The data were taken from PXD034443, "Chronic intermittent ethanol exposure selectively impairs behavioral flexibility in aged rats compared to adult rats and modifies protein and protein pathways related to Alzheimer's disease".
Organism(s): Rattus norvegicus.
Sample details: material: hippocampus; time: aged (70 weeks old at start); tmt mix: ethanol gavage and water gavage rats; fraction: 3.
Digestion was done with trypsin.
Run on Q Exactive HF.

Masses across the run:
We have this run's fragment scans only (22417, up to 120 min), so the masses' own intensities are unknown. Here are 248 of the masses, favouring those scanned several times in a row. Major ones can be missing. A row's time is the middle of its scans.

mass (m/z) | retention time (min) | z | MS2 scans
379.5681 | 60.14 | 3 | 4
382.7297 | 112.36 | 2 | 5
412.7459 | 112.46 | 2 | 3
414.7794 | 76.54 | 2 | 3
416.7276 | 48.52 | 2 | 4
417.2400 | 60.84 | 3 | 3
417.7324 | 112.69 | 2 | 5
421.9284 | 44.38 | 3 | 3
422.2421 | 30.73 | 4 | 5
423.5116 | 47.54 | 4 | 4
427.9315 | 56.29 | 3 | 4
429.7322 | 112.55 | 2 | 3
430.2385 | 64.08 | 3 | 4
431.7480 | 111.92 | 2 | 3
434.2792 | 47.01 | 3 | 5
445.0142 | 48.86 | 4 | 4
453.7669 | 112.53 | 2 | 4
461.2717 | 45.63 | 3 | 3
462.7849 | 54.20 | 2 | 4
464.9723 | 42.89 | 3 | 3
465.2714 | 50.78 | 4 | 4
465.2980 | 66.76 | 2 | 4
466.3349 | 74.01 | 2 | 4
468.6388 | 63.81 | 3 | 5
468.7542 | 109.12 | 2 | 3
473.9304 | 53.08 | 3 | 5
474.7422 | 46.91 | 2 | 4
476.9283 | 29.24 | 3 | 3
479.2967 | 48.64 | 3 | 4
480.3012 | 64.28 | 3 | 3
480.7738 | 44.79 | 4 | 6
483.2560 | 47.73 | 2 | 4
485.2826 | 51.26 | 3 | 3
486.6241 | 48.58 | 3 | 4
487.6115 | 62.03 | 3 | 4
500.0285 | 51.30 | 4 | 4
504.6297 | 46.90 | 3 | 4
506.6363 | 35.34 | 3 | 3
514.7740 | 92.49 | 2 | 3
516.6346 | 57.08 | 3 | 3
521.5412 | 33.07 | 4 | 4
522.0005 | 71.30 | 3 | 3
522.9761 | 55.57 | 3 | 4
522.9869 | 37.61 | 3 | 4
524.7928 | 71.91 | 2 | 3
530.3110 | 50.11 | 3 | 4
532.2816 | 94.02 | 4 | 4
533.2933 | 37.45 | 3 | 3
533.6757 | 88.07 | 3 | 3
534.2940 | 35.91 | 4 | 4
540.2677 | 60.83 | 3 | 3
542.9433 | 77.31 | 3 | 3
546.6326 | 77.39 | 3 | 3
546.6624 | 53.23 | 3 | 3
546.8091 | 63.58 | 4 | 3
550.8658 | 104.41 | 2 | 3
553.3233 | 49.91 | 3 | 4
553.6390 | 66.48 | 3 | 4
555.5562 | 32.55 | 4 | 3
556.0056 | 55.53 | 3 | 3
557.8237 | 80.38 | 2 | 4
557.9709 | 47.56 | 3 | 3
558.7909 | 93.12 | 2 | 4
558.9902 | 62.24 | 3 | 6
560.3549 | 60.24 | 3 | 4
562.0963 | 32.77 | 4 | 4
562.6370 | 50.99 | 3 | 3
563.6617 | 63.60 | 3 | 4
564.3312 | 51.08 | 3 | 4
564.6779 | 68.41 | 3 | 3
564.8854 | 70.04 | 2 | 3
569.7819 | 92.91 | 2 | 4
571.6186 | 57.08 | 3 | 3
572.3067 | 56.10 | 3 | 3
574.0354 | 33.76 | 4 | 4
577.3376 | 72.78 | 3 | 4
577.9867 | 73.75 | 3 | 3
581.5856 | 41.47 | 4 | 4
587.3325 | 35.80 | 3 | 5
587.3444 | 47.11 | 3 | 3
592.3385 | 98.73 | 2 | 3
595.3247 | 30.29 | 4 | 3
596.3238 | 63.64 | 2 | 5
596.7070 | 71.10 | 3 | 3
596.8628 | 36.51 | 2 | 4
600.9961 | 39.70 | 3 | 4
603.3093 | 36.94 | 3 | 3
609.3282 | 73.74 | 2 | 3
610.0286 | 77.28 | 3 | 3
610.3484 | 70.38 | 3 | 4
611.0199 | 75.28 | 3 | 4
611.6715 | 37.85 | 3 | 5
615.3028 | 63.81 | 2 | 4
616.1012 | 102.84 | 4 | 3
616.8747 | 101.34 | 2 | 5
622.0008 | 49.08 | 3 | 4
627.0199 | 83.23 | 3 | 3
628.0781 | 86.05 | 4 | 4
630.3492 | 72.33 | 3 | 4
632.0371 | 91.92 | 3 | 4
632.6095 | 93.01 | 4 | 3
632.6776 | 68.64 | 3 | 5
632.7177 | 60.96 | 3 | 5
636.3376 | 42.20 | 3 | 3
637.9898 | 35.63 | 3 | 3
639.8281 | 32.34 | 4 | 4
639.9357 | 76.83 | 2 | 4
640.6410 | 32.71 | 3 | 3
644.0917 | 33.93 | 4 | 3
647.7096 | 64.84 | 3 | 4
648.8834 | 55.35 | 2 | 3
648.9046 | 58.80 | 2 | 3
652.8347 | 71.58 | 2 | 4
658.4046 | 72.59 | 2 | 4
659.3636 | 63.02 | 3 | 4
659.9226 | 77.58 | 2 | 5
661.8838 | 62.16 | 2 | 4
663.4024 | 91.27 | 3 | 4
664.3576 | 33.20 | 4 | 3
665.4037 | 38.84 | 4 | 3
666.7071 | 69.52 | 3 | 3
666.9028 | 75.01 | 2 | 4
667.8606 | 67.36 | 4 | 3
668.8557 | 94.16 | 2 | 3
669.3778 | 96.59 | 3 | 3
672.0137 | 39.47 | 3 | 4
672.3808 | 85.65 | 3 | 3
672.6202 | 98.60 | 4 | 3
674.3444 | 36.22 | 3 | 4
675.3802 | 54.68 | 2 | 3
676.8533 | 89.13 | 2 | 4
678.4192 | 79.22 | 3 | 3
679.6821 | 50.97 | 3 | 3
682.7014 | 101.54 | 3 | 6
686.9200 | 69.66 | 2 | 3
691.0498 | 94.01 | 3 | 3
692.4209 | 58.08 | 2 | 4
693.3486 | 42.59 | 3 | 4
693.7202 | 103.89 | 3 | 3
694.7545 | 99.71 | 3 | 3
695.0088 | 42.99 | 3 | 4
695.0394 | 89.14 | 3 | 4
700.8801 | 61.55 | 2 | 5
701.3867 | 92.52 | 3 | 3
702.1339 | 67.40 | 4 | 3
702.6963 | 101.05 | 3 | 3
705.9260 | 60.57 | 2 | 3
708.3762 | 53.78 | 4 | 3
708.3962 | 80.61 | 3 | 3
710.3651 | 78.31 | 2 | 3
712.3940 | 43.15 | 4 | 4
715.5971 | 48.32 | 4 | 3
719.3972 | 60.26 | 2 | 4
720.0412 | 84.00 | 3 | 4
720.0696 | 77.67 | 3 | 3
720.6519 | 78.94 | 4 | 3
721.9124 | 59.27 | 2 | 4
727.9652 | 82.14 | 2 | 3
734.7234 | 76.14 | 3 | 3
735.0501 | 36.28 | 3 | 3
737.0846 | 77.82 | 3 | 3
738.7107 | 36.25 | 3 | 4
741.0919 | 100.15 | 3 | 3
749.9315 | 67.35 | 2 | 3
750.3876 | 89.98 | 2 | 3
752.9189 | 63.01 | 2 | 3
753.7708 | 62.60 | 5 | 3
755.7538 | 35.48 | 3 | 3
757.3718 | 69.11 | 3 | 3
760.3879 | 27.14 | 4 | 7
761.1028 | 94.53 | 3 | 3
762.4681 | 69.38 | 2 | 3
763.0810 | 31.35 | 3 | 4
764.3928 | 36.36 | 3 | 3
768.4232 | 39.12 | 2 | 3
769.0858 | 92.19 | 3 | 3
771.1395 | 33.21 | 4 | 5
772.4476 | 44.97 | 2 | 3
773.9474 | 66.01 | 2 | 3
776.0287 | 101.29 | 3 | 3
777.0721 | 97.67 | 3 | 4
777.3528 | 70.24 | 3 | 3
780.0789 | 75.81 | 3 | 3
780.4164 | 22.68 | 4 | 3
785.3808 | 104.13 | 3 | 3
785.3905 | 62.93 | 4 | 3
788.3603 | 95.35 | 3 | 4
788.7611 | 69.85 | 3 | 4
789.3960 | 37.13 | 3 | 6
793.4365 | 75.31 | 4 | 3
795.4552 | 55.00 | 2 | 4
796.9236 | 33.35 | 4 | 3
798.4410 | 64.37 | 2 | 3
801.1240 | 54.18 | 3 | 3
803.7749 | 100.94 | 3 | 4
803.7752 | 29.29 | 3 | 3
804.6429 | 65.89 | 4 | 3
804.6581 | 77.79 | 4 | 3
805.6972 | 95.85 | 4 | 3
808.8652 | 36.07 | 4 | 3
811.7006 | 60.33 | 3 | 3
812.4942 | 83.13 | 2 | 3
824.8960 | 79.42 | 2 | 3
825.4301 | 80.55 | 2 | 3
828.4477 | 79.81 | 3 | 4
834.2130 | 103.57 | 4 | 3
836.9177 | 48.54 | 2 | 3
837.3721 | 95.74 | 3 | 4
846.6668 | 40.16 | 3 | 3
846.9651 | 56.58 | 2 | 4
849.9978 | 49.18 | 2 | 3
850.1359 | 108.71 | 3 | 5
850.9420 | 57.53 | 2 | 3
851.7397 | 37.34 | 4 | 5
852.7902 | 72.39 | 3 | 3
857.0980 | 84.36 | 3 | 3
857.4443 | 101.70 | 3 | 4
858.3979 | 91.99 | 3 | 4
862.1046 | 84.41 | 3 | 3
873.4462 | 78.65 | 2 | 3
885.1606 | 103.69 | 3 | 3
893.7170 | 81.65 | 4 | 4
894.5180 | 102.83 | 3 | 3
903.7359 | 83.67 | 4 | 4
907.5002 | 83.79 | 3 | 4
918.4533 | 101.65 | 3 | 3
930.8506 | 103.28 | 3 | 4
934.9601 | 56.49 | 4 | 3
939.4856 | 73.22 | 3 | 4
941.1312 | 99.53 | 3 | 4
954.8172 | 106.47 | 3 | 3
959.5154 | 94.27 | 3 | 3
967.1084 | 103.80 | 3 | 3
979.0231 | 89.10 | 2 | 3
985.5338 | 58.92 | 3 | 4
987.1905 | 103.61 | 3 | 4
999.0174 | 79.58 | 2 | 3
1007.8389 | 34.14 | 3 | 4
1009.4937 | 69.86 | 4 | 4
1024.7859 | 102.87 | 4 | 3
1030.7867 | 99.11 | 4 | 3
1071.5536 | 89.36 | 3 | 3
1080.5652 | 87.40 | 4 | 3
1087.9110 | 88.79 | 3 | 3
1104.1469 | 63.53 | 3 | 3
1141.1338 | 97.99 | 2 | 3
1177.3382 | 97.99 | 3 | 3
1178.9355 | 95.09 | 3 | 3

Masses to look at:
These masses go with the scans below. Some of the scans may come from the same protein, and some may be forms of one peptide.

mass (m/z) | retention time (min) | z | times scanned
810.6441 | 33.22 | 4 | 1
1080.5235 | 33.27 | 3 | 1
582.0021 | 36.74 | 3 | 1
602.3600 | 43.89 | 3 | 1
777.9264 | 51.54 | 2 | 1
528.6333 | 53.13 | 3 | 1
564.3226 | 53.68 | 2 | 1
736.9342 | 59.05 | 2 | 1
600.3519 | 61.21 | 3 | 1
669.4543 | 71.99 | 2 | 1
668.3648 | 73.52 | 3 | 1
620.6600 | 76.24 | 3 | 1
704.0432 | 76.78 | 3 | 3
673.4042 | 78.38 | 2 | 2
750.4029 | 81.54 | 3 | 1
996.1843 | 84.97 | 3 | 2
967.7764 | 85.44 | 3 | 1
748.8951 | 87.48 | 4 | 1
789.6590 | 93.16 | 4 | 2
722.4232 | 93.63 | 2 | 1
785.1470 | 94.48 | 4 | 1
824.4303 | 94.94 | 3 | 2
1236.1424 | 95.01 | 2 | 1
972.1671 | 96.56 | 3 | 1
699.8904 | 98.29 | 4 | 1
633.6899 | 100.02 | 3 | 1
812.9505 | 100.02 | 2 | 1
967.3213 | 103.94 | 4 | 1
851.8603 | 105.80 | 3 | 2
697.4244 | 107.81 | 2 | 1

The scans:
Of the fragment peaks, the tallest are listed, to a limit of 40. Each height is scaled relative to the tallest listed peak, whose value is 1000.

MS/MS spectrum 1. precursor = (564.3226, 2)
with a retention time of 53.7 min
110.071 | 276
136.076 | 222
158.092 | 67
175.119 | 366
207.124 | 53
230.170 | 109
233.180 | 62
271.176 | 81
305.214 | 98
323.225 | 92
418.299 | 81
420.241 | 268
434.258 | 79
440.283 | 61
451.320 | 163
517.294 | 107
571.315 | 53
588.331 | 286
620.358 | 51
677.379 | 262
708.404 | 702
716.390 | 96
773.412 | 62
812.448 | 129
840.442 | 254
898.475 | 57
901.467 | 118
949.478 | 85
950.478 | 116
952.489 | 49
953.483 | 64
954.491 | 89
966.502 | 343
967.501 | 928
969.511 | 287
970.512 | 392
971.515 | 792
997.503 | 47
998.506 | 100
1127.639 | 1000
Fragment matches:
175.119  y1
708.404  y6
420.241  b1
620.358  b3
677.379  b4
840.442  b5
158.092  y1-NH3
271.176  y2-NH3
812.448  a5
1127.639  parent
136.076  Y immonium
305.214  intact tag
Putative peptide: (+304.21)-DLSGYIR
Match confidence: 99%
Could also be: none in contention
Source protein: Lysozyme C-1 (Lyz1, P00697) (or a close relative)

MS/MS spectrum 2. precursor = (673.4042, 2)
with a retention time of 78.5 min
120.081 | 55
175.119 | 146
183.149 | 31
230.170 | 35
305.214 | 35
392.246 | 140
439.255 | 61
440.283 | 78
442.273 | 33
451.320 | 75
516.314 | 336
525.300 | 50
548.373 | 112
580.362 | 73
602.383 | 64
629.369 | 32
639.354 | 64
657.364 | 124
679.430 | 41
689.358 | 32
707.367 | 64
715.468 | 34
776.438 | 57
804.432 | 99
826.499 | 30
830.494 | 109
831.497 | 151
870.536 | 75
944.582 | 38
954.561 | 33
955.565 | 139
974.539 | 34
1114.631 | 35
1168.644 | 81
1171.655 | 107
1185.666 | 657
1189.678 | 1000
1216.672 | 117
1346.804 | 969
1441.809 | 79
Fragment matches:
175.119  y1
516.314  y4
954.561  y8
392.246  b1
602.383  b3
715.468  b4
830.494  b5
305.214  intact tag
Putative peptide: (+304.21)-SPLLDIVER
Match confidence: 99%
Could also be: none in contention
Source protein: Twinfilin-1 (Twf1, Q5RJR2)

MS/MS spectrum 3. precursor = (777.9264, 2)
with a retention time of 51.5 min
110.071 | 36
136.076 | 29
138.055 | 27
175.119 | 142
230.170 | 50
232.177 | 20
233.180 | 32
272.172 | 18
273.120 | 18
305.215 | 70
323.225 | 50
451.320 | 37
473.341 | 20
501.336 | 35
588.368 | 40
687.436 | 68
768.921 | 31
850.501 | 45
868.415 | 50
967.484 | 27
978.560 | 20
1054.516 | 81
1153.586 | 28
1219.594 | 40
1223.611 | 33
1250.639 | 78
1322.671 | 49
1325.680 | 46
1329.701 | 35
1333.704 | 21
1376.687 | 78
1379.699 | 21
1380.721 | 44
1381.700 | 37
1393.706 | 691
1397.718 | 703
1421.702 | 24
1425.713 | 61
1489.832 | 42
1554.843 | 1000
Fragment matches:
175.119  y1
868.415  y7
967.484  y8
1054.516  y9
1153.586  y10
501.336  b2
588.368  b3
687.436  b4
850.501  b5
978.560  b6
1380.721  b10
273.120  y2-NH3
473.341  a2
768.921  parent-H2O^2
1554.843  parent
136.076  Y immonium
305.215  intact tag
Putative peptide: (+304.21)-PVSVYQSSIDR
Match confidence: 99%
Could also be: none in contention
Source protein: Sorbin and SH3 domain-containing protein 2 (Sorbs2, O35413)

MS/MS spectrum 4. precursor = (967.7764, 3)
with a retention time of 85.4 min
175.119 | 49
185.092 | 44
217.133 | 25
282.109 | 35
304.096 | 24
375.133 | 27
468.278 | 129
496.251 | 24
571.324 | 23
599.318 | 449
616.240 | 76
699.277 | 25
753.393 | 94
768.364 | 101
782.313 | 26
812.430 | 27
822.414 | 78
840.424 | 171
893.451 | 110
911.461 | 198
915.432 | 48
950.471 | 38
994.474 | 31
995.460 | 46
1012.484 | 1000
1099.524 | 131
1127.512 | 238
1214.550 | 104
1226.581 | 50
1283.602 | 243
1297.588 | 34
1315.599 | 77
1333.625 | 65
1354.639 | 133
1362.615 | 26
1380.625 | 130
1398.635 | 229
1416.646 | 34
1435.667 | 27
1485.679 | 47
Fragment matches:
175.119  y1
496.251  y4
768.364  y7
915.432  y8
1012.484  y9
1127.512  y10
1226.581  y11
1283.602  y12
1354.639  y13
1485.679  y14
468.278  b1
599.318  b2
753.393  b4
840.424  b5
911.461  b6
1099.524  b8
1214.550  b9
1315.599  b10
1416.646  b11
994.474  y9-H2O
995.460  y9-NH3
822.414  b5-H2O
893.451  b6-H2O
950.471  b7-H2O
1297.588  b10-H2O
1398.635  b11-H2O
571.324  a2
812.430  a5
304.096  GMD internal
375.133  AGMD internal
Putative peptide: (+304.21)-YMPGSAGMDTTMAGVDPFTGNSAYR
Match confidence: 99%
Could also be: none in contention
Source protein: Phospholipase A-2-activating protein (Plaa, P54319)

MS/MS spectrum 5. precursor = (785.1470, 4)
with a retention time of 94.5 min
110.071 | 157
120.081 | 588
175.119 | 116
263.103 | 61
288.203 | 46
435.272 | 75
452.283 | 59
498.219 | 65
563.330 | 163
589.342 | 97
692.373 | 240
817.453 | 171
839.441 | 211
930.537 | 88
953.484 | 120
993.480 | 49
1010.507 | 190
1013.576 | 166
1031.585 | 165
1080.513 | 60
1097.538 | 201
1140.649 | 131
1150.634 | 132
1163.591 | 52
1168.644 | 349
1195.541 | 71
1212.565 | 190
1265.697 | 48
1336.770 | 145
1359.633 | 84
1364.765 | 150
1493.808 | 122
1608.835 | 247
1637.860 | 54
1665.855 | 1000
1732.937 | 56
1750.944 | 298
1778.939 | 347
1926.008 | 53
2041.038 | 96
Fragment matches:
175.119  y1
288.203  y2
435.272  y3
563.330  y4
692.373  y5
839.441  y6
953.484  y7
1010.507  y8
1097.538  y9
1212.565  y10
1359.633  y11
452.283  b1
589.342  b2
817.453  b4
930.537  b5
1031.585  b6
1168.644  b7
1265.697  b8
1364.765  b9
1493.808  b10
1608.835  b11
1665.855  b12
1778.939  b13
1926.008  b14
2041.038  b15
993.480  y8-NH3
1080.513  y9-NH3
1195.541  y10-NH3
1013.576  b6-H2O
1150.634  b7-H2O
1140.649  a7
1336.770  a9
1637.860  a12
1750.944  a13
263.103  FD internal
498.219  PVEDG internal
110.071  H immonium
120.081  F immonium
Putative peptide: (+304.21)-FHLDLTHPVEDGIFDSGNFEQFLR
Match confidence: 99%
Could also be: none in contention
Source protein: Ribosomal protein L22 like 1 (Rpl22l1, A6IHJ4)

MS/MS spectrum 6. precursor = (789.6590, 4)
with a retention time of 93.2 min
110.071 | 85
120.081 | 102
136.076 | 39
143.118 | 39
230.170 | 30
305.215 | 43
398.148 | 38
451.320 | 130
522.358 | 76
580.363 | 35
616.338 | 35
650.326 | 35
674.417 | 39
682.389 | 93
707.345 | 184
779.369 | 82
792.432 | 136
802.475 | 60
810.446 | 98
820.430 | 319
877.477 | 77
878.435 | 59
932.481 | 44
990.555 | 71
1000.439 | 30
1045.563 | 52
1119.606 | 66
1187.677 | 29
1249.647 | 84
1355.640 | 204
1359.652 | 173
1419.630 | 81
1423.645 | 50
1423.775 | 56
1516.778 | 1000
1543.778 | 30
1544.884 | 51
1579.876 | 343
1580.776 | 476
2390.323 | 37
Fragment matches:
451.320  y1
522.358  y2
682.389  y3
810.446  y4
650.326  b3
707.345  b4
820.430  b5
792.432  y4-H2O
305.215  intact tag
Putative peptide: (+304.21)-NAC(+57.02)GIPC(+57.02)SALLQDDITQAIQC(+57.02)AK(+304.21)
Match confidence: 90%
Could also be: none in contention
Source protein: Lysozyme C-1 (Lyz1, P00697) (or a close relative)

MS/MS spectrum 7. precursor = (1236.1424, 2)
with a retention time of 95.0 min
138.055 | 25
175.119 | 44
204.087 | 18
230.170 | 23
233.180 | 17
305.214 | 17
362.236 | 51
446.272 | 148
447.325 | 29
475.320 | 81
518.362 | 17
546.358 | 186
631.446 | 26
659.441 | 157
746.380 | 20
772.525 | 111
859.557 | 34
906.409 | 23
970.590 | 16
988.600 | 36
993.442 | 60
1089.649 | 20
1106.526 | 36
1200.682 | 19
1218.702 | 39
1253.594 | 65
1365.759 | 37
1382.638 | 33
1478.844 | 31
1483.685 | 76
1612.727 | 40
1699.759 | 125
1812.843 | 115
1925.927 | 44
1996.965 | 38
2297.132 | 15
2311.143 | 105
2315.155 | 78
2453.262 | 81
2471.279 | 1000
Fragment matches:
175.119  y1
446.272  y4
746.380  y7
906.409  y8
993.442  y9
1106.526  y10
1253.594  y11
1382.638  y12
1483.685  y13
1612.727  y14
1699.759  y15
1812.843  y16
1925.927  y17
1996.965  y18
362.236  b1
475.320  b2
546.358  b3
659.441  b4
772.525  b5
859.557  b6
988.600  b7
1089.649  b8
1365.759  b10
1478.844  b11
970.590  b7-H2O
1200.682  b9-H2O
447.325  a2
518.362  a3
631.446  a4
2471.279  parent
305.214  intact tag
Putative peptide: (+304.21)-GLAILSETEFLSC(+57.02)ANDASIR
Match confidence: 99%
Could also be: none in contention
Source protein: Phospholipase A-2-activating protein (Plaa, P54319)

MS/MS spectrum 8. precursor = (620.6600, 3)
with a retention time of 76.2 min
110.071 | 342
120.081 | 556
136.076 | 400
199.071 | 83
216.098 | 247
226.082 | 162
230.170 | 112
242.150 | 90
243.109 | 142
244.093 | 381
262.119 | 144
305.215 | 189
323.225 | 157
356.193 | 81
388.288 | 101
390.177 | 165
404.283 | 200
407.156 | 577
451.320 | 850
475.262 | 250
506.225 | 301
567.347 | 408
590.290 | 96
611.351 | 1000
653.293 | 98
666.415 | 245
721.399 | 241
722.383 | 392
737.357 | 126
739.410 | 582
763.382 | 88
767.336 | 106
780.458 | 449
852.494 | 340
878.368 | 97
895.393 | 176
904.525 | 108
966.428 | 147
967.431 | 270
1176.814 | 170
Fragment matches:
475.262  y5
590.290  y6
737.357  y7
966.428  y10
404.283  b1
567.347  b2
666.415  b3
780.458  b4
120.081  F immonium
136.076  Y immonium
305.215  intact tag
967.431  y10 13C
Putative peptide: (+304.21)-VYVNIGGDFDAATGR isolated at M+1
Match confidence: 99%
Could also be: none in contention
Source protein: Complement C1q tumor necrosis factor-related protein 4 (C1qtnf4, A6HN85)

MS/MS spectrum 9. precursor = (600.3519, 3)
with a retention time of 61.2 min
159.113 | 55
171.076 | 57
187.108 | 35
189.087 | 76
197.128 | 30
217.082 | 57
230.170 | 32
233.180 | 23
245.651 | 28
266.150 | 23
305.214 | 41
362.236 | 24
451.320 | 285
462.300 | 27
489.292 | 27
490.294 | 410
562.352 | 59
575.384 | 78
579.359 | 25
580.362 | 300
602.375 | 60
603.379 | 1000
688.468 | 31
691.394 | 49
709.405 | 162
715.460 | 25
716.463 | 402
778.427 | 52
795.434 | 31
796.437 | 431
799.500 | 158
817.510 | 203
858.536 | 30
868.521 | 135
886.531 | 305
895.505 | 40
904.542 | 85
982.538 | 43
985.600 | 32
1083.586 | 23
Fragment matches:
451.320  y1
580.362  y2
709.405  y3
796.437  y4
895.505  y5
982.538  y6
1083.586  y7
362.236  b1
490.294  b2
603.379  b3
716.463  b4
817.510  b5
904.542  b6
562.352  y2-H2O
691.394  y3-H2O
778.427  y4-H2O
799.500  b5-H2O
886.531  b6-H2O
985.600  b7-H2O
462.300  a2
575.384  a3
688.468  a4
159.113  SV-CO internal
171.076  TS-H2O internal
187.108  SV internal
189.087  TS internal
217.082  SE internal
305.214  intact tag
Putative peptide: (+304.21)-GQLLTSVSEEK(+304.21)
Match confidence: 99%
Could also be: none in contention
Source protein: Proenkephalin-B (Pdyn, P06300)

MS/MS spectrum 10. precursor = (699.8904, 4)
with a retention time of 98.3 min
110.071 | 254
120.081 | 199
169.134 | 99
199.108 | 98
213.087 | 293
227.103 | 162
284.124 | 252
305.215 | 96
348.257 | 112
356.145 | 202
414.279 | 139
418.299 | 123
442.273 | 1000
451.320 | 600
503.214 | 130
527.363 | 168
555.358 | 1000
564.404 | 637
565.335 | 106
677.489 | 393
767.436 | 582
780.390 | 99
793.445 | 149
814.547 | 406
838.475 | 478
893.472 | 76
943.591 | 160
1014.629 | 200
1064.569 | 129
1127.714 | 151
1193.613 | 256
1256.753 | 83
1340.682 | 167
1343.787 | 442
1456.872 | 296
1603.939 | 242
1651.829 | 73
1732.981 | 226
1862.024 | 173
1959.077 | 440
Fragment matches:
451.320  y1
564.404  y2
677.489  y3
814.547  y4
943.591  y5
1014.629  y6
1127.714  y7
1256.753  y8
1343.787  y9
1456.872  y10
1603.939  y11
1732.981  y12
1862.024  y13
1959.077  y14
442.273  b1
555.358  b2
767.436  b4
838.475  b5
1064.569  b7
1193.613  b8
1340.682  b9
1651.829  b12-H2O
414.279  a1
527.363  a2
199.108  PE-CO internal
213.087  PD internal
227.103  PE internal
284.124  PDA internal
356.145  PEE internal
503.214  PEEF internal
110.071  H immonium
120.081  F immonium
305.215  intact tag
Putative peptide: (+304.21)-HIPDAPEEFISELAEHLIK(+304.21)
Match confidence: 99%
Could also be: none in contention
Source protein: E3 UFM1-protein ligase 1 (Ufl1, B2GV24)

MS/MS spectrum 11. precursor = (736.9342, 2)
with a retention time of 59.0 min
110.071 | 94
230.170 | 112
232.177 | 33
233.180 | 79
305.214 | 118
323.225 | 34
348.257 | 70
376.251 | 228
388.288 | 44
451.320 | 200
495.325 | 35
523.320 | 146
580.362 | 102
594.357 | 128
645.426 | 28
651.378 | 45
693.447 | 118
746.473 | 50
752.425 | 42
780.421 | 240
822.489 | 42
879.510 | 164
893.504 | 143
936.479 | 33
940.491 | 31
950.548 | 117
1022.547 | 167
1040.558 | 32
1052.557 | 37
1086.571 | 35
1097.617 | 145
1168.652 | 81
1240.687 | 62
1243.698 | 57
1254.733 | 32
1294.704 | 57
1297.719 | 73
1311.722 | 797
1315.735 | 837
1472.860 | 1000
Fragment matches:
451.320  y1
580.362  y2
693.447  y3
822.489  y4
879.510  y5
950.548  y6
1097.617  y7
376.251  b1
523.320  b2
594.357  b3
651.378  b4
780.421  b5
893.504  b6
1022.547  b7
348.257  a1
495.325  a2
752.425  a5
1472.860  parent
305.214  intact tag
Putative peptide: (+304.21)-AFAGELEK(+304.21)
Match confidence: 99%
Could also be: none in contention
Source protein: SMCR8-C9orf72 complex subunit (Smcr8, D3ZJR6)

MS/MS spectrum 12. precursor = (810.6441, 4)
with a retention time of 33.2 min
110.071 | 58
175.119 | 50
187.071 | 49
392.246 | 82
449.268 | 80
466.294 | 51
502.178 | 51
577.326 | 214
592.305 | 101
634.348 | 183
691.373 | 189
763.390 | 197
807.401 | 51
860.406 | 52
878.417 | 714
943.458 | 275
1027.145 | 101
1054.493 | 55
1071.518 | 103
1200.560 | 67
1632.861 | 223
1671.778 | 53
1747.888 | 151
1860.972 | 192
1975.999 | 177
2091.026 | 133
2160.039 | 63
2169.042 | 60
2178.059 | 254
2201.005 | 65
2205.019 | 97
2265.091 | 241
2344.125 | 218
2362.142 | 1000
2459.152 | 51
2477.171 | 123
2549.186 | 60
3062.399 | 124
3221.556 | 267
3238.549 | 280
Fragment matches:
175.119  y1
592.305  y5
691.373  y6
943.458  y8
1071.518  y9
1200.560  y10
1632.861  y11
1747.888  y12
1860.972  y13
1975.999  y14
2091.026  y15
2178.059  y16
2265.091  y17
2362.142  y18
2477.171  y19
392.246  b1
449.268  b2
577.326  b3
634.348  b4
763.390  b5
878.417  b6
2169.042  b15
2549.186  b18
1054.493  y9-NH3
2160.039  y16-H2O
2344.125  y18-H2O
2459.152  y19-H2O
860.406  b6-H2O
187.071  GE internal
502.178  PSSDD internal
110.071  H immonium
Putative peptide: (+304.21)-SGQGEDPSSDDLDK(+304.21)EQHDVTNTTR
Match confidence: 99%
Could also be: none in contention
Source protein: E3 UFM1-protein ligase 1 (Ufl1, B2GV24)

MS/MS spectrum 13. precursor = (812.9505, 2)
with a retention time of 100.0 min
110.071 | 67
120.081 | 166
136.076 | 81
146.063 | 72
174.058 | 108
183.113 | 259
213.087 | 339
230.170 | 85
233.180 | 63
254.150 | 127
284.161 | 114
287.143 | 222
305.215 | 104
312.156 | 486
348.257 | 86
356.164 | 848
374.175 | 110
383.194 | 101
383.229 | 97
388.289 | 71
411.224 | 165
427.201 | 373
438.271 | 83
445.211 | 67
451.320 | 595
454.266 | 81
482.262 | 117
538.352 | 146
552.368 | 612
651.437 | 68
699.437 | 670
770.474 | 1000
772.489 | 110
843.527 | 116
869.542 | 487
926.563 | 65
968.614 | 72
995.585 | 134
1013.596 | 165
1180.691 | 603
Fragment matches:
451.320  y1
552.368  y2
699.437  y3
770.474  y4
869.542  y5
968.614  y6
1180.691  y8
174.058  b1
287.143  b2
374.175  b3
445.211  b4
356.164  b3-H2O
427.201  b4-H2O
146.063  a1
213.087  PD internal
312.156  PDV internal
383.194  APDV internal
411.224  PDVV internal
482.262  PDVVA internal
120.081  F immonium
305.215  intact tag
Putative peptide: (+42.01)-MISAPDVVAFTK(+304.21)
Match confidence: 99%
Could also be: none in contention
Source protein: SMCR8-C9orf72 complex subunit (Smcr8, D3ZJR6)

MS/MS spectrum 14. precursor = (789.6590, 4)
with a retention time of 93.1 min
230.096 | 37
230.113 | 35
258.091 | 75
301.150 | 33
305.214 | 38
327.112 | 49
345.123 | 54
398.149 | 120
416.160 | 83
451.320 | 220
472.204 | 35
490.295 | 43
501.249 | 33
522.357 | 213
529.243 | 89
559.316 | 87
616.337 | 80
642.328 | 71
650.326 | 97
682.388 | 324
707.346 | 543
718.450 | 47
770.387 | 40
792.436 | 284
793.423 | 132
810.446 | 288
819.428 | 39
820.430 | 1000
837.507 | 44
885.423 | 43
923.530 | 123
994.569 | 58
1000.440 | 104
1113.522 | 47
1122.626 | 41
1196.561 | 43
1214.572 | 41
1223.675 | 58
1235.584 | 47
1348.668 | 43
Same precursor as scan 6 and at about the same time. The peaks in common include that scan's b3, b4, b5, y1, y2, y3 and y4.
Fragment matches:
451.320  y1
522.357  y2
682.388  y3
810.446  y4
923.530  y5
994.569  y6
1122.626  y7
1223.675  y8
490.295  b2
650.326  b3
707.346  b4
820.430  b5
1235.584  b9
1348.668  b10
792.436  y4-H2O
793.423  y4-NH3
230.096  PC(+57.02)-CO internal
230.113  TQ internal
258.091  PC(+57.02) internal
301.150  TQA internal
327.112  PC(+57.02)S-H2O internal
345.123  PC(+57.02)S internal
416.160  PC(+57.02)SA internal
472.204  LQDD internal
529.243  PC(+57.02)SAL internal
642.328  PC(+57.02)SALL internal
305.214  intact tag
Putative peptide: (+304.21)-NAC(+57.02)GIPC(+57.02)SALLQDDITQAIQC(+57.02)AK(+304.21)
Match confidence: 99%
Could also be: none in contention
Source protein: Lysozyme C-1 (Lyz1, P00697) (or a close relative)

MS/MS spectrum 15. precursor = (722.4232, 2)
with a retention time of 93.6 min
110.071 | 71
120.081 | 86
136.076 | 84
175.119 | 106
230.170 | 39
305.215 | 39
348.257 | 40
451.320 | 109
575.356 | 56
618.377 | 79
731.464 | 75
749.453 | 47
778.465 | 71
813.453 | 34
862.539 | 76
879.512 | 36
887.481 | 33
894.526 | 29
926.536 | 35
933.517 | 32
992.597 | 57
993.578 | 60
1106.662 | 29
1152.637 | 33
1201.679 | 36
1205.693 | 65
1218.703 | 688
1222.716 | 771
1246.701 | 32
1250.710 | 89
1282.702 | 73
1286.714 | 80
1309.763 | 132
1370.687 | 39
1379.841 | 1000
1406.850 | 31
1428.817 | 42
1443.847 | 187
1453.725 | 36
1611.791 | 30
Fragment matches:
175.119  y1
778.465  y6
879.512  y7
992.597  y8
813.453  b4
926.536  b5
749.453  b4-CH4SO
862.539  b5-CH4SO
993.578  b6-CH4SO
1106.662  b7-CH4SO
1443.847  parent
120.081  F immonium
305.215  intact tag
Putative peptide: (+304.21)-M(+15.99)LTFLMLVR
Match confidence: 90%
Could also be: none in contention
Source protein: Cullin-associated NEDD8-dissociated protein 1 (Cand1, P97536)

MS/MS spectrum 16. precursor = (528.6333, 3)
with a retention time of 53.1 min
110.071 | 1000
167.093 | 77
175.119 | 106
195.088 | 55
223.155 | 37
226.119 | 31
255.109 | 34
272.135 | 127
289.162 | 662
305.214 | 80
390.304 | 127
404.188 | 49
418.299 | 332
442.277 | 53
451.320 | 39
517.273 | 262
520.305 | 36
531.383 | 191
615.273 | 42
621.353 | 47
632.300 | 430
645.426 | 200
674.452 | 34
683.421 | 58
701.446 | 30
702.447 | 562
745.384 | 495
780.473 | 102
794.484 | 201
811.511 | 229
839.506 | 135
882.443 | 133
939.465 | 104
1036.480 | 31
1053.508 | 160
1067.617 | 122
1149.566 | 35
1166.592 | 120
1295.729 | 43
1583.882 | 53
Fragment matches:
175.119  y1
289.162  y2
404.188  y3
517.273  y4
632.300  y5
745.384  y6
882.443  y7
939.465  y8
1053.508  y9
1166.592  y10
418.299  b1
531.383  b2
645.426  b3
702.447  b4
839.506  b5
1067.617  b7
1295.729  b9
272.135  y2-NH3
615.273  y5-NH3
1036.480  y9-NH3
1149.566  y10-NH3
390.304  a1
674.452  a4
811.511  a5
1583.882  parent
167.093  GH-CO internal
195.088  GH internal
110.071  H immonium
305.214  intact tag
Putative peptide: (+304.21)-IINGHLDLDNR
Match confidence: 99%
Could also be: none in contention
Source protein: E3 UFM1-protein ligase 1 (Ufl1, B2GV24)

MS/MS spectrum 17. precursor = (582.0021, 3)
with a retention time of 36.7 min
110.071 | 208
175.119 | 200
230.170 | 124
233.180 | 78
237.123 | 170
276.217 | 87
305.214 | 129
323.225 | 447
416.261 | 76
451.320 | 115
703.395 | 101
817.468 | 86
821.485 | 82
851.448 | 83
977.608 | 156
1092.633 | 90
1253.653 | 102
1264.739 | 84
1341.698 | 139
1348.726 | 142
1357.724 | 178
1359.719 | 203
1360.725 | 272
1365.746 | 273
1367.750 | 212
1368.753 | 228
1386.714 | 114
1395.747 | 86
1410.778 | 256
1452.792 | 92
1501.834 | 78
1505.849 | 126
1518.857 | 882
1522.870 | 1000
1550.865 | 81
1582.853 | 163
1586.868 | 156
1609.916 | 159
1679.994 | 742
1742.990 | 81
Fragment matches:
175.119  y1
416.261  y3
977.608  y5
1092.633  y6
703.395  b4-CH4SO
1264.739  b6-CH4SO
305.214  intact tag
Putative peptide: (+304.21)-M(+15.99)LSDK(+304.21)EQLR
Match confidence: 75%
Could also be: none in contention
Source protein: Cullin-associated NEDD8-dissociated protein 1 (Cand1, P97536), if the peptide is right

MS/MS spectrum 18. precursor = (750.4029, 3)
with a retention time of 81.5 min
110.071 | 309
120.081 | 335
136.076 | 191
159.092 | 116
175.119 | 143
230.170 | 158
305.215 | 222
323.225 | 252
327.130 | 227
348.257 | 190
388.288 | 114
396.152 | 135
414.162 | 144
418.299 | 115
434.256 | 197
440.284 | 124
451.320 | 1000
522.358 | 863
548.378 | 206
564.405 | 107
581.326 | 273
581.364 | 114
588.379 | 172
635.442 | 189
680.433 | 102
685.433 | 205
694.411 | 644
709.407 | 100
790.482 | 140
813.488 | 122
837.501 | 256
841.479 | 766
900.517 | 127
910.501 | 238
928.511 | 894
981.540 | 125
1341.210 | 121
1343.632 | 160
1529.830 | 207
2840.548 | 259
Fragment matches:
451.320  y1
522.358  y2
635.442  y3
837.501  y5
434.256  b1
581.326  b2
694.411  b3
841.479  b4
928.511  b5
910.501  b5-H2O
813.488  a4
900.517  a5
327.130  PND internal
414.162  SPND internal
120.081  F immonium
305.215  intact tag
Putative peptide: (+304.21)-EFLFSPNDSASDIAK(+304.21)
Match confidence: 99%
Could also be: none in contention
Source protein: Ubiquitin-like protein 3 (Ubl3, Q5BJT2)

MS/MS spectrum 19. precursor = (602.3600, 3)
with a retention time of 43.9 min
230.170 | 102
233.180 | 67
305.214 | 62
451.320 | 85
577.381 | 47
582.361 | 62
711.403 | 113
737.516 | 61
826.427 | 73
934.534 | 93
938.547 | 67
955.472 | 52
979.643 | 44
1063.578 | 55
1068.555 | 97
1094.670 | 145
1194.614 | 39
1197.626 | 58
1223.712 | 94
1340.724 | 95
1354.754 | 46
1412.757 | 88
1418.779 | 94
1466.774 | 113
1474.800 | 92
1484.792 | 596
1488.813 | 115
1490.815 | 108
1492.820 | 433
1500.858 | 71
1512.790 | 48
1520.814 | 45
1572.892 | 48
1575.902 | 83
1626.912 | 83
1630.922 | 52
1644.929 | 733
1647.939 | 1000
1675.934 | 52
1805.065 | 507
Fragment matches:
451.320  y1
582.361  y2
711.403  y3
826.427  y4
955.472  y5
1068.555  y6
737.516  b1
979.643  b3
1094.670  b4
1223.712  b5
1354.754  b6
1805.065  parent
305.214  intact tag
Putative peptide: (+304.21)-K(+304.21)LEDEMK(+304.21)
Match confidence: 90%
Could also be: none in contention
Source protein: Kinase D-interacting substrate of 220 kDa (Kidins220, Q9EQG6)

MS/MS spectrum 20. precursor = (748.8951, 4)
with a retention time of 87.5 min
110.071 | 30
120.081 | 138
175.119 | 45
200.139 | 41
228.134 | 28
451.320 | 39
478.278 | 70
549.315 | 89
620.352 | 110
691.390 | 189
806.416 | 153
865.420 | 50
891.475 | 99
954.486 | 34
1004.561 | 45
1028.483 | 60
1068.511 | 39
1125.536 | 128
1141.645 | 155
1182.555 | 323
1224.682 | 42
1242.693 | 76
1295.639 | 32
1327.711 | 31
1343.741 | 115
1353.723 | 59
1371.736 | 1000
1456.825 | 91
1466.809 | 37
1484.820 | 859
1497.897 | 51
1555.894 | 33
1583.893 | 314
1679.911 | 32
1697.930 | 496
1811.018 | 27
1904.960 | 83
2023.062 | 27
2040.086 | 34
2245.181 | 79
Fragment matches:
175.119  y1
478.278  y4
549.315  y5
620.352  y6
691.390  y7
806.416  y8
1068.511  y10
1125.536  y11
1182.555  y12
1295.639  y13
1141.645  b7
1242.693  b8
1371.736  b9
1484.820  b10
1583.893  b11
1697.930  b12
1811.018  b13
2040.086  b16
1224.682  b8-H2O
1353.723  b9-H2O
1466.809  b10-H2O
1679.911  b12-H2O
2023.062  b16-NH3
1343.741  a9
1456.825  a10
1555.894  a11
200.139  NI-CO internal
228.134  NI internal
110.071  H immonium
120.081  F immonium
Putative peptide: (+304.21)-HRPLAFDTELVNIGGDFDAAAGVFR
Match confidence: 99%
Could also be: none in contention
Source protein: Complement C1q tumor necrosis factor-related protein 4 (C1qtnf4, A6HN85)

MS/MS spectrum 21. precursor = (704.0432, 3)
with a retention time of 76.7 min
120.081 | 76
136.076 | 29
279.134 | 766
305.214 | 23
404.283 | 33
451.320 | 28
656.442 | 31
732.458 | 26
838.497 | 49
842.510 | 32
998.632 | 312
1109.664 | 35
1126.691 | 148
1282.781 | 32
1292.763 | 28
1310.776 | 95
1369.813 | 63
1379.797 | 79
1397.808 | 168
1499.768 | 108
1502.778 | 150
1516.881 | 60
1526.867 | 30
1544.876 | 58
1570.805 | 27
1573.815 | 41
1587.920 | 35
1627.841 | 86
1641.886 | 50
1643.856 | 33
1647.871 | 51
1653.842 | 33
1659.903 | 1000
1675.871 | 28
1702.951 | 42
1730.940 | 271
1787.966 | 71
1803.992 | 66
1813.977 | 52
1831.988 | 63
Fragment matches:
279.134  y2
404.283  b1
998.632  b6
1126.691  b7
1310.776  b9
1397.808  b10
1544.876  b11
1659.903  b12
1730.940  b13
1831.988  b14
656.442  b3-NH3
1109.664  b7-NH3
1292.763  b9-H2O
1379.797  b10-H2O
1526.867  b11-H2O
1641.886  b12-H2O
1813.977  b14-H2O
1282.781  a9
1369.813  a10
1516.881  a11
1702.951  a13
1803.992  a14
120.081  F immonium
136.076  Y immonium
305.214  intact tag
Putative peptide: (+304.21)-VIRPLDQPSSFDATPY
Match confidence: 99%
Could also be: none in contention
Source protein: Cullin-associated NEDD8-dissociated protein 1 (Cand1, P97536)

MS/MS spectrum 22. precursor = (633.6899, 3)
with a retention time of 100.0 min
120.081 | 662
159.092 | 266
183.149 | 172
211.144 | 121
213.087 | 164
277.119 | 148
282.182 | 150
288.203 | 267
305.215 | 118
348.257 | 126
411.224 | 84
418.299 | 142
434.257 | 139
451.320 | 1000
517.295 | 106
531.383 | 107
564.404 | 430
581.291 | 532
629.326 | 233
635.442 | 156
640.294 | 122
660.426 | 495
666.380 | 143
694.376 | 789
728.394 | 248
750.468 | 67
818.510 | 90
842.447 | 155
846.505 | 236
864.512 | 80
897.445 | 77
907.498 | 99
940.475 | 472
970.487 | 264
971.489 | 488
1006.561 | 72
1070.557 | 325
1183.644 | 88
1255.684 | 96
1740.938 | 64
Fragment matches:
288.203  y2
629.326  y5
728.394  y6
940.475  y8
418.299  b1
531.383  b2
660.426  b3
846.505  b4
818.510  a4
159.092  W immonium
305.215  intact tag
Putative peptide: (+304.21)-LLEWLPDVPEDIR
Match confidence: 99%
Could also be: none in contention
Source protein: Patatin-like phospholipase domain-containing protein 2 (Pnpla2, P0C548)
Another precursor seems to contribute: (+304.21)-EM(+15.99)IFEVLAPLAENDAIK(+304.21) [z=4] - y1 451.320, y2 564.404, b2 581.291, y3 635.442, b3 694.376, y4 750.468, y5 864.512, b5 970.487

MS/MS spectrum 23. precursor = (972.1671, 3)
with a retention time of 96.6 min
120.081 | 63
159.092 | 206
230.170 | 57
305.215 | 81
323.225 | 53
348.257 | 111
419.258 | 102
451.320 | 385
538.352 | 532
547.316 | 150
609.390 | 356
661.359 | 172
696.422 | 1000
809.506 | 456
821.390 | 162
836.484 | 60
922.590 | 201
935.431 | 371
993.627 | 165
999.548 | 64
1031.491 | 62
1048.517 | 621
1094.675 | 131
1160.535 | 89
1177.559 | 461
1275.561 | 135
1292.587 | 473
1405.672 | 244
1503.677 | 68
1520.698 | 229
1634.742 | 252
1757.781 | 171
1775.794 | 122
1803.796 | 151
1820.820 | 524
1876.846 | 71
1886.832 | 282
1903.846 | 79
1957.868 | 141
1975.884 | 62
Fragment matches:
451.320  y1
538.352  y2
609.390  y3
696.422  y4
809.506  y5
922.590  y6
993.627  y7
1094.675  y8
419.258  b1
547.316  b3
661.359  b4
821.390  b5
935.431  b6
1048.517  b7
1177.559  b8
1292.587  b9
1405.672  b10
1520.698  b11
1634.742  b12
1820.820  b13
1031.491  b7-NH3
1160.535  b8-NH3
1275.561  b9-NH3
1503.677  b11-NH3
1803.796  b13-NH3
1903.846  b14-H2O
1975.884  b15-NH3
159.092  W immonium
305.215  intact tag
Putative peptide: (+304.21)-NGANC(+57.02)NLEDLDNWTALISASK(+304.21)
Match confidence: 99%
Could also be: none in contention
Source protein: Kinase D-interacting substrate of 220 kDa (Kidins220, Q9EQG6)

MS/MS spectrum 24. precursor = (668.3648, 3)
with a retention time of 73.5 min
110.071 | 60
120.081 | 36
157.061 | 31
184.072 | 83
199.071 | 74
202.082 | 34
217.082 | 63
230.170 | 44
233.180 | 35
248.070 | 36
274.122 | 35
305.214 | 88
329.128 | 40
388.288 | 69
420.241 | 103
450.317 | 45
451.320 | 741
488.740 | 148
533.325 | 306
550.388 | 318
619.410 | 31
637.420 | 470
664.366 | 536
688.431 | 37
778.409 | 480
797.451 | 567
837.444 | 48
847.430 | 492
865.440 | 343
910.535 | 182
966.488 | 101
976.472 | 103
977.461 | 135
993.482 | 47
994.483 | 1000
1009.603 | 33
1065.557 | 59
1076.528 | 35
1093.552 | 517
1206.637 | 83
Fragment matches:
451.320  y1
550.388  y2
637.420  y3
797.451  y4
910.535  y5
1009.603  y6
420.241  b1
533.325  b2
664.366  b3
778.409  b4
865.440  b5
994.483  b6
1093.552  b7
1206.637  b8
619.410  y3-H2O
847.430  b5-H2O
976.472  b6-H2O
977.461  b6-NH3
1076.528  b7-NH3
837.444  a5
966.488  a6
1065.557  a7
184.072  NS-H2O internal
199.071  SE-H2O internal
202.082  NS internal
217.082  SE internal
248.070  C(+57.02)S internal
274.122  IC(+57.02) internal
305.214  intact tag
Putative peptide: (+304.21)-DLMNSEVIC(+57.02)SVK(+304.21)
Match confidence: 99%
Could also be: none in contention
Source protein: Sorbin and SH3 domain-containing protein 2 (Sorbs2, O35413)

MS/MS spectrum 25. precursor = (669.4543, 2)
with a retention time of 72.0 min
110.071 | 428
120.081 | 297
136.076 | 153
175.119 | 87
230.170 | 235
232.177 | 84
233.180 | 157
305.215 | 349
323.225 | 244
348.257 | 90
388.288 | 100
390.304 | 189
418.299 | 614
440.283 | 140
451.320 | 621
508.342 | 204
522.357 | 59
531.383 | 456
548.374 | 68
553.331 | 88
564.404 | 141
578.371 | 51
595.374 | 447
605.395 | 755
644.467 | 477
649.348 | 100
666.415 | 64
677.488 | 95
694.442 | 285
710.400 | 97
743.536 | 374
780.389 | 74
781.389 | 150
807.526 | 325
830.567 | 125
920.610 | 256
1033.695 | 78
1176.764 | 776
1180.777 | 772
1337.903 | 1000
Fragment matches:
451.320  y1
508.342  y2
595.374  y3
694.442  y4
807.526  y5
920.610  y6
418.299  b1
531.383  b2
644.467  b3
743.536  b4
830.567  b5
390.304  a1
1337.903  parent
305.215  intact tag
Putative peptide: (+304.21)-LILVSGK(+304.21)
Match confidence: 99%
Could also be: none in contention
Source protein: Ubiquitin-like protein 3 (Ubl3, Q5BJT2)

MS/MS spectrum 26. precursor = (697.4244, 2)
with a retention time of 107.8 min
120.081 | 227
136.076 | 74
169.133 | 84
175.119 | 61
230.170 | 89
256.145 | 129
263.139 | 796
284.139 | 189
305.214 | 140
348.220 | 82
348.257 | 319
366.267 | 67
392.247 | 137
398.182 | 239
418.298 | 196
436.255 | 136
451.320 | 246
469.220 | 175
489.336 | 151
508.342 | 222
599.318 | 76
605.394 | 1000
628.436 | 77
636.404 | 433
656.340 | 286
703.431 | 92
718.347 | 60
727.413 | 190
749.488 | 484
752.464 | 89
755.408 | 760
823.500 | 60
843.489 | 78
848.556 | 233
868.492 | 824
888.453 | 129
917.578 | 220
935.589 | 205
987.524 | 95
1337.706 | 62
Fragment matches:
263.139  y2
418.298  b1
489.336  b2
636.404  b3
749.488  b4
848.556  b5
935.589  b6
917.578  b6-H2O
120.081  F immonium
305.214  intact tag
Putative peptide: (+304.21)-LAFLVSPVPF
Match confidence: 99%
Could also be: none in contention
Source protein: Sorbin and SH3 domain-containing protein 2 (Sorbs2, O35413)

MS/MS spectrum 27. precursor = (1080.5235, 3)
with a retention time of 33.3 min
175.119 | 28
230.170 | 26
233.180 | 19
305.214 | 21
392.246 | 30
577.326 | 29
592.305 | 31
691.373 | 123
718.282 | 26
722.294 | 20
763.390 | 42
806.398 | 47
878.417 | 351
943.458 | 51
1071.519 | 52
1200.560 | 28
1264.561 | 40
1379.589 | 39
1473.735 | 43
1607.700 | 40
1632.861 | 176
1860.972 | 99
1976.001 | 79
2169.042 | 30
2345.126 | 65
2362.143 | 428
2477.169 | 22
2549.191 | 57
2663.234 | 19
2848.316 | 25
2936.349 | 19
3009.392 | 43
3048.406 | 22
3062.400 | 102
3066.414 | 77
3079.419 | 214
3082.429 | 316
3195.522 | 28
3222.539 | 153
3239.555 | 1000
The same neutral mass as scan 12, in a different charge state and at about the same time. Recurring here: scan 12's y8, y9, y10, y11, y13, y14, y18 and y19.
Fragment matches:
175.119  y1
592.305  y5
691.373  y6
806.398  y7
943.458  y8
1071.519  y9
1200.560  y10
1632.861  y11
1860.972  y13
1976.001  y14
2362.143  y18
2477.169  y19
2663.234  y21
2848.316  y23
392.246  b1
577.326  b3
763.390  b5
878.417  b6
1264.561  b10
1379.589  b11
1607.700  b13
2169.042  b15
2549.191  b18
2345.126  y18-NH3
3048.406  b23-NH3
3239.555  parent
305.214  intact tag
Putative peptide: (+304.21)-SGQGEDPSSDDLDK(+304.21)EQHDVTNTTR
Match confidence: 99%
Could also be: none in contention
Source protein: E3 UFM1-protein ligase 1 (Ufl1, B2GV24)

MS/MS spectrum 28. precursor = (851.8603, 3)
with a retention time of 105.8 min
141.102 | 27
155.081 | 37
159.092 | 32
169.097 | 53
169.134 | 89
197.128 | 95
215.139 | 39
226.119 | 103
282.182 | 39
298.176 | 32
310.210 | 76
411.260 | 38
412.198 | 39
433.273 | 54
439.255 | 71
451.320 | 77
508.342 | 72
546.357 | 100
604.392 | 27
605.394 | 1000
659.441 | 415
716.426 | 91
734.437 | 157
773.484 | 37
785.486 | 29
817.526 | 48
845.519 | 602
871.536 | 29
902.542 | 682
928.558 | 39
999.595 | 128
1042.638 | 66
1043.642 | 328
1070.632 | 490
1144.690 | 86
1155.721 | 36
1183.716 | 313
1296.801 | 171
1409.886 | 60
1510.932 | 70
Fragment matches:
451.320  y1
508.342  y2
605.394  y3
734.437  y4
1043.642  y7
1144.690  y8
433.273  b1
546.357  b2
659.441  b3
845.519  b4
902.542  b5
999.595  b6
1070.632  b7
1183.716  b8
1296.801  b9
1409.886  b10
1510.932  b11
716.426  y4-H2O
817.526  a4
1042.638  a7
1155.721  a8
141.102  PA-CO internal
155.081  GP internal
169.097  PA internal
169.134  PV-CO internal
197.128  PV internal
215.139  IT internal
226.119  GPA internal
282.182  PAL internal
298.176  TPV internal
310.210  PVL internal
411.260  ITPV internal
412.198  WGPA internal
439.255  PVLE internal
159.092  W immonium
Putative peptide: (+304.21)-QLLWGPALLITPVLEPGK(+304.21)
Match confidence: 99%
Could also be: none in contention
Source protein: Lysosomal alpha-glucosidase (Gaa, Q6P7A9)

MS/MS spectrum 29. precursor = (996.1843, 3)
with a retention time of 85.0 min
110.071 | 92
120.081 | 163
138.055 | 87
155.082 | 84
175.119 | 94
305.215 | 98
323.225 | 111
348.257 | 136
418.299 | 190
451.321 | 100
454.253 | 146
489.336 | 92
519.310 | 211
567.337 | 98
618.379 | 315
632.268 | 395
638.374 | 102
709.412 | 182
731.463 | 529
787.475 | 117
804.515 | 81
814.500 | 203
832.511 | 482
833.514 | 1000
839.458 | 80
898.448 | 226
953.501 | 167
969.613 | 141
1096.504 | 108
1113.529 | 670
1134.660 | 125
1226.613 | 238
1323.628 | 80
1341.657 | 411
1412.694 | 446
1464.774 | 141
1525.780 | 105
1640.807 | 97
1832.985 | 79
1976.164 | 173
Fragment matches:
175.119  y1
454.253  y4
567.337  y5
638.374  y6
709.412  y7
418.299  b1
489.336  b2
618.379  b3
731.463  b4
832.511  b5
814.500  b5-H2O
804.515  a5
110.071  H immonium
120.081  F immonium
305.215  intact tag
Putative peptide: (+304.21)-LAELTPGFSGADIANIC(+57.02)NEAALHAAR
Match confidence: 90%
Could also be: none in contention
Source protein: Mitochondrial inner membrane m-AAA protease component paraplegin (Spg7, Q7TT47)

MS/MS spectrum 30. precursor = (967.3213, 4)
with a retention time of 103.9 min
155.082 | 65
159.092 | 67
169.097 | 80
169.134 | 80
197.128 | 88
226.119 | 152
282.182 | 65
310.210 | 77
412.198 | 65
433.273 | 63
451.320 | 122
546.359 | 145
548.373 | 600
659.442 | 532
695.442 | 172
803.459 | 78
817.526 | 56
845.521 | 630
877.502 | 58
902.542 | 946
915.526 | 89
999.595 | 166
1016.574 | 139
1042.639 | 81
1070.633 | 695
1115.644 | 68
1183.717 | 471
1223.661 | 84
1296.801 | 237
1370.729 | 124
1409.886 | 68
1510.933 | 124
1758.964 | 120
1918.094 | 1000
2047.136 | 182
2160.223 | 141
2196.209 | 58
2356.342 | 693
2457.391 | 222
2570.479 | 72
Compared with scan 28, the neutral mass is about 1312.70 Da heavier. Recurring here: scan 28's b5, b6, b7, b8, b9, b10, b11 and y1. Shifted by that mass: scan 28's y3 to 1918.094 (y12 here), y4 to 2047.136 (y13 here), y7 to 2356.342 (y16 here), y8 to 2457.391 (y17 here).
Fragment matches:
451.320  y1
548.373  y2
695.442  y3
915.526  y5
1016.574  y6
1115.644  y7
1918.094  y12
2047.136  y13
2160.223  y14
2356.342  y16
2457.391  y17
2570.479  y18
433.273  b1
546.359  b2
659.442  b3
845.521  b4
902.542  b5
999.595  b6
1070.633  b7
1183.717  b8
1296.801  b9
1409.886  b10
1510.933  b11
817.526  a4
1042.639  a7
155.082  GP internal
169.097  PA internal
169.134  PV-CO internal
197.128  PV internal
226.119  GPA internal
282.182  PAL internal
310.210  PVL internal
412.198  WGPA internal
803.459  PGK(+304.21)TD internal
159.092  W immonium
Putative peptide: (+304.21)-QLLWGPALLITPVLEPGK(+304.21)TDVTGYFPK(+304.21)
Match confidence: 99%
Could also be: none in contention
Source protein: Lysosomal alpha-glucosidase (Gaa, Q6P7A9)

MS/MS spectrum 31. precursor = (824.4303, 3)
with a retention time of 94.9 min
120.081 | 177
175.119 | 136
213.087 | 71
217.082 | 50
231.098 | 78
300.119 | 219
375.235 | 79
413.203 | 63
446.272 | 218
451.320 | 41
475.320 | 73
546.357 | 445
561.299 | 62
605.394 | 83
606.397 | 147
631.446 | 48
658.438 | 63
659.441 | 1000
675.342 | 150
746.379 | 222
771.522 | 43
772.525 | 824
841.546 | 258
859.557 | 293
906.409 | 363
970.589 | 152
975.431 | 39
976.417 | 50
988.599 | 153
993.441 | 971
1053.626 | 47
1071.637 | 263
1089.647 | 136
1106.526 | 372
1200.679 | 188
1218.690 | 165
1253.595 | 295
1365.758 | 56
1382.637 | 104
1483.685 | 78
The same neutral mass as scan 7, at another charge and at about the same time. Shared peaks include scan 7's y4, y7, y8, y9, y10, y11, y12 and y13.
Fragment matches:
175.119  y1
375.235  y3
446.272  y4
561.299  y5
675.342  y6
746.379  y7
906.409  y8
993.441  y9
1106.526  y10
1253.595  y11
1382.637  y12
1483.685  y13
475.320  b2
546.357  b3
659.441  b4
772.525  b5
859.557  b6
988.599  b7
1089.647  b8
1218.690  b9
1365.758  b10
975.431  y9-H2O
976.417  y9-NH3
841.546  b6-H2O
970.589  b7-H2O
1071.637  b8-H2O
1200.679  b9-H2O
631.446  a4
213.087  ET-H2O internal
217.082  SE internal
231.098  ET internal
120.081  F immonium
Putative peptide: (+304.21)-GLAILSETEFLSC(+57.02)ANDASIR
Match confidence: 99%
Could also be: none in contention
Source protein: Phospholipase A-2-activating protein (Plaa, P54319)

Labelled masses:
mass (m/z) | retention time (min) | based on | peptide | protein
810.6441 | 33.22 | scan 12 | (+304.21)-SGQGEDPSSDDLDK(+304.21)EQHDVTNTTR | Ufl1
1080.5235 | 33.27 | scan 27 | (+304.21)-SGQGEDPSSDDLDK(+304.21)EQHDVTNTTR | Ufl1
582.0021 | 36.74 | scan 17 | (+304.21)-M(+15.99)LSDK(+304.21)EQLR (uncertain) | Cand1, if the peptide is right
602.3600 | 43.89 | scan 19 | (+304.21)-K(+304.21)LEDEMK(+304.21) | Kidins220
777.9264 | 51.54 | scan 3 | (+304.21)-PVSVYQSSIDR | Sorbs2
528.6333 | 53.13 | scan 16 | (+304.21)-IINGHLDLDNR | Ufl1
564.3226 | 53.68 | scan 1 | (+304.21)-DLSGYIR | Lyz1 (or a close relative)
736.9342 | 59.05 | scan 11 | (+304.21)-AFAGELEK(+304.21) | Smcr8
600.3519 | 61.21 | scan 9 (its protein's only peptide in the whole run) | (+304.21)-GQLLTSVSEEK(+304.21) | Pdyn (rests on one peptide)
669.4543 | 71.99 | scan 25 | (+304.21)-LILVSGK(+304.21) | Ubl3
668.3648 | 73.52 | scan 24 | (+304.21)-DLMNSEVIC(+57.02)SVK(+304.21) | Sorbs2
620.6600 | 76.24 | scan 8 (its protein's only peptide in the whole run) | (+304.21)-VYVNIGGDFDAATGR isolated at M+1 | C1qtnf4 (rests on one peptide)
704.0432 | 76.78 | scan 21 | (+304.21)-VIRPLDQPSSFDATPY | Cand1
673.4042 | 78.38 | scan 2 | (+304.21)-SPLLDIVER | Twf1
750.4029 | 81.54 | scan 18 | (+304.21)-EFLFSPNDSASDIAK(+304.21) | Ubl3
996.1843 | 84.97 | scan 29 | (+304.21)-LAELTPGFSGADIANIC(+57.02)NEAALHAAR | Spg7
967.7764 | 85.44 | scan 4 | (+304.21)-YMPGSAGMDTTMAGVDPFTGNSAYR | Plaa
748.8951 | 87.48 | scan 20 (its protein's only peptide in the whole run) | (+304.21)-HRPLAFDTELVNIGGDFDAAAGVFR | C1qtnf4 (rests on one peptide)
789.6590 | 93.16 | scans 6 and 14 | (+304.21)-NAC(+57.02)GIPC(+57.02)SALLQDDITQAIQC(+57.02)AK(+304.21) | Lyz1 (or a close relative)
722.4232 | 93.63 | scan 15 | (+304.21)-M(+15.99)LTFLMLVR | Cand1
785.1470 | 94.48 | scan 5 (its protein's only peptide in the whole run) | (+304.21)-FHLDLTHPVEDGIFDSGNFEQFLR | Rpl22l1 (rests on one peptide)
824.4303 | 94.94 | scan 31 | (+304.21)-GLAILSETEFLSC(+57.02)ANDASIR | Plaa
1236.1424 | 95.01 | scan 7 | (+304.21)-GLAILSETEFLSC(+57.02)ANDASIR | Plaa
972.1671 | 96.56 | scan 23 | (+304.21)-NGANC(+57.02)NLEDLDNWTALISASK(+304.21) | Kidins220
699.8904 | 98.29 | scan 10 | (+304.21)-HIPDAPEEFISELAEHLIK(+304.21) | Ufl1
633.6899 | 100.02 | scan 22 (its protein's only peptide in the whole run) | (+304.21)-LLEWLPDVPEDIR | Pnpla2 (rests on one peptide)
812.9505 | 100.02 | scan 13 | (+42.01)-MISAPDVVAFTK(+304.21) | Smcr8
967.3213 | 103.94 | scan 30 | (+304.21)-QLLWGPALLITPVLEPGK(+304.21)TDVTGYFPK(+304.21) | Gaa
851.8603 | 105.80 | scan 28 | (+304.21)-QLLWGPALLITPVLEPGK(+304.21) | Gaa
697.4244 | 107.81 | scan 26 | (+304.21)-LAFLVSPVPF | Sorbs2

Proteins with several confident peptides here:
- Scans 1, 6 and 14: 2 peptides of Lysozyme C-1 (Lyz1, P00697). These scans cover residues 93-115 and 138-144 of its 148 residues. Each could also come from a close relative.
- Scans 3, 24 and 26: 3 peptides of Sorbin and SH3 domain-containing protein 2 (Sorbs2, O35413). These scans cover residues 323-333, 558-569 and 791-800 of its 1196 residues.
- Scans 4, 7 and 31: 2 peptides of Phospholipase A-2-activating protein (Plaa, P54319). These scans cover residues 196-215 and 500-524 of its 795 residues.
- Scans 8 and 20: 2 peptides of Complement C1q tumor necrosis factor-related protein 4 (C1qtnf4, A6HN85). These scans cover residues 52-66 and 196-220 of its 326 residues.
- Scans 10, 12, 16 and 27: 3 peptides of E3 UFM1-protein ligase 1 (Ufl1, B2GV24). These scans cover residues 164-174, 489-507 and 745-768 of its 793 residues.
- Scans 11 and 13: 2 peptides of SMCR8-C9orf72 complex subunit (Smcr8, D3ZJR6). These scans cover residues 1-12 and 190-197 of its 935 residues.
- Scans 15 and 21: 2 peptides of Cullin-associated NEDD8-dissociated protein 1 (Cand1, P97536). These scans cover residues 549-564 and 1121-1129 of its 1230 residues. Scan 17 may belong here too.
- Scans 18 and 25: 2 peptides of Ubiquitin-like protein 3 (Ubl3, Q5BJT2). These scans cover residues 14-20 and 23-37 of its 117 residues.
- Scans 19 and 23: 2 peptides of Kinase D-interacting substrate of 220 kDa (Kidins220, Q9EQG6). These scans cover residues 60-80 and 478-484 of its 1762 residues.
- Scans 28 and 30: 2 peptides of Lysosomal alpha-glucosidase (Gaa, Q6P7A9). These scans cover residues 743-769 of its 953 residues.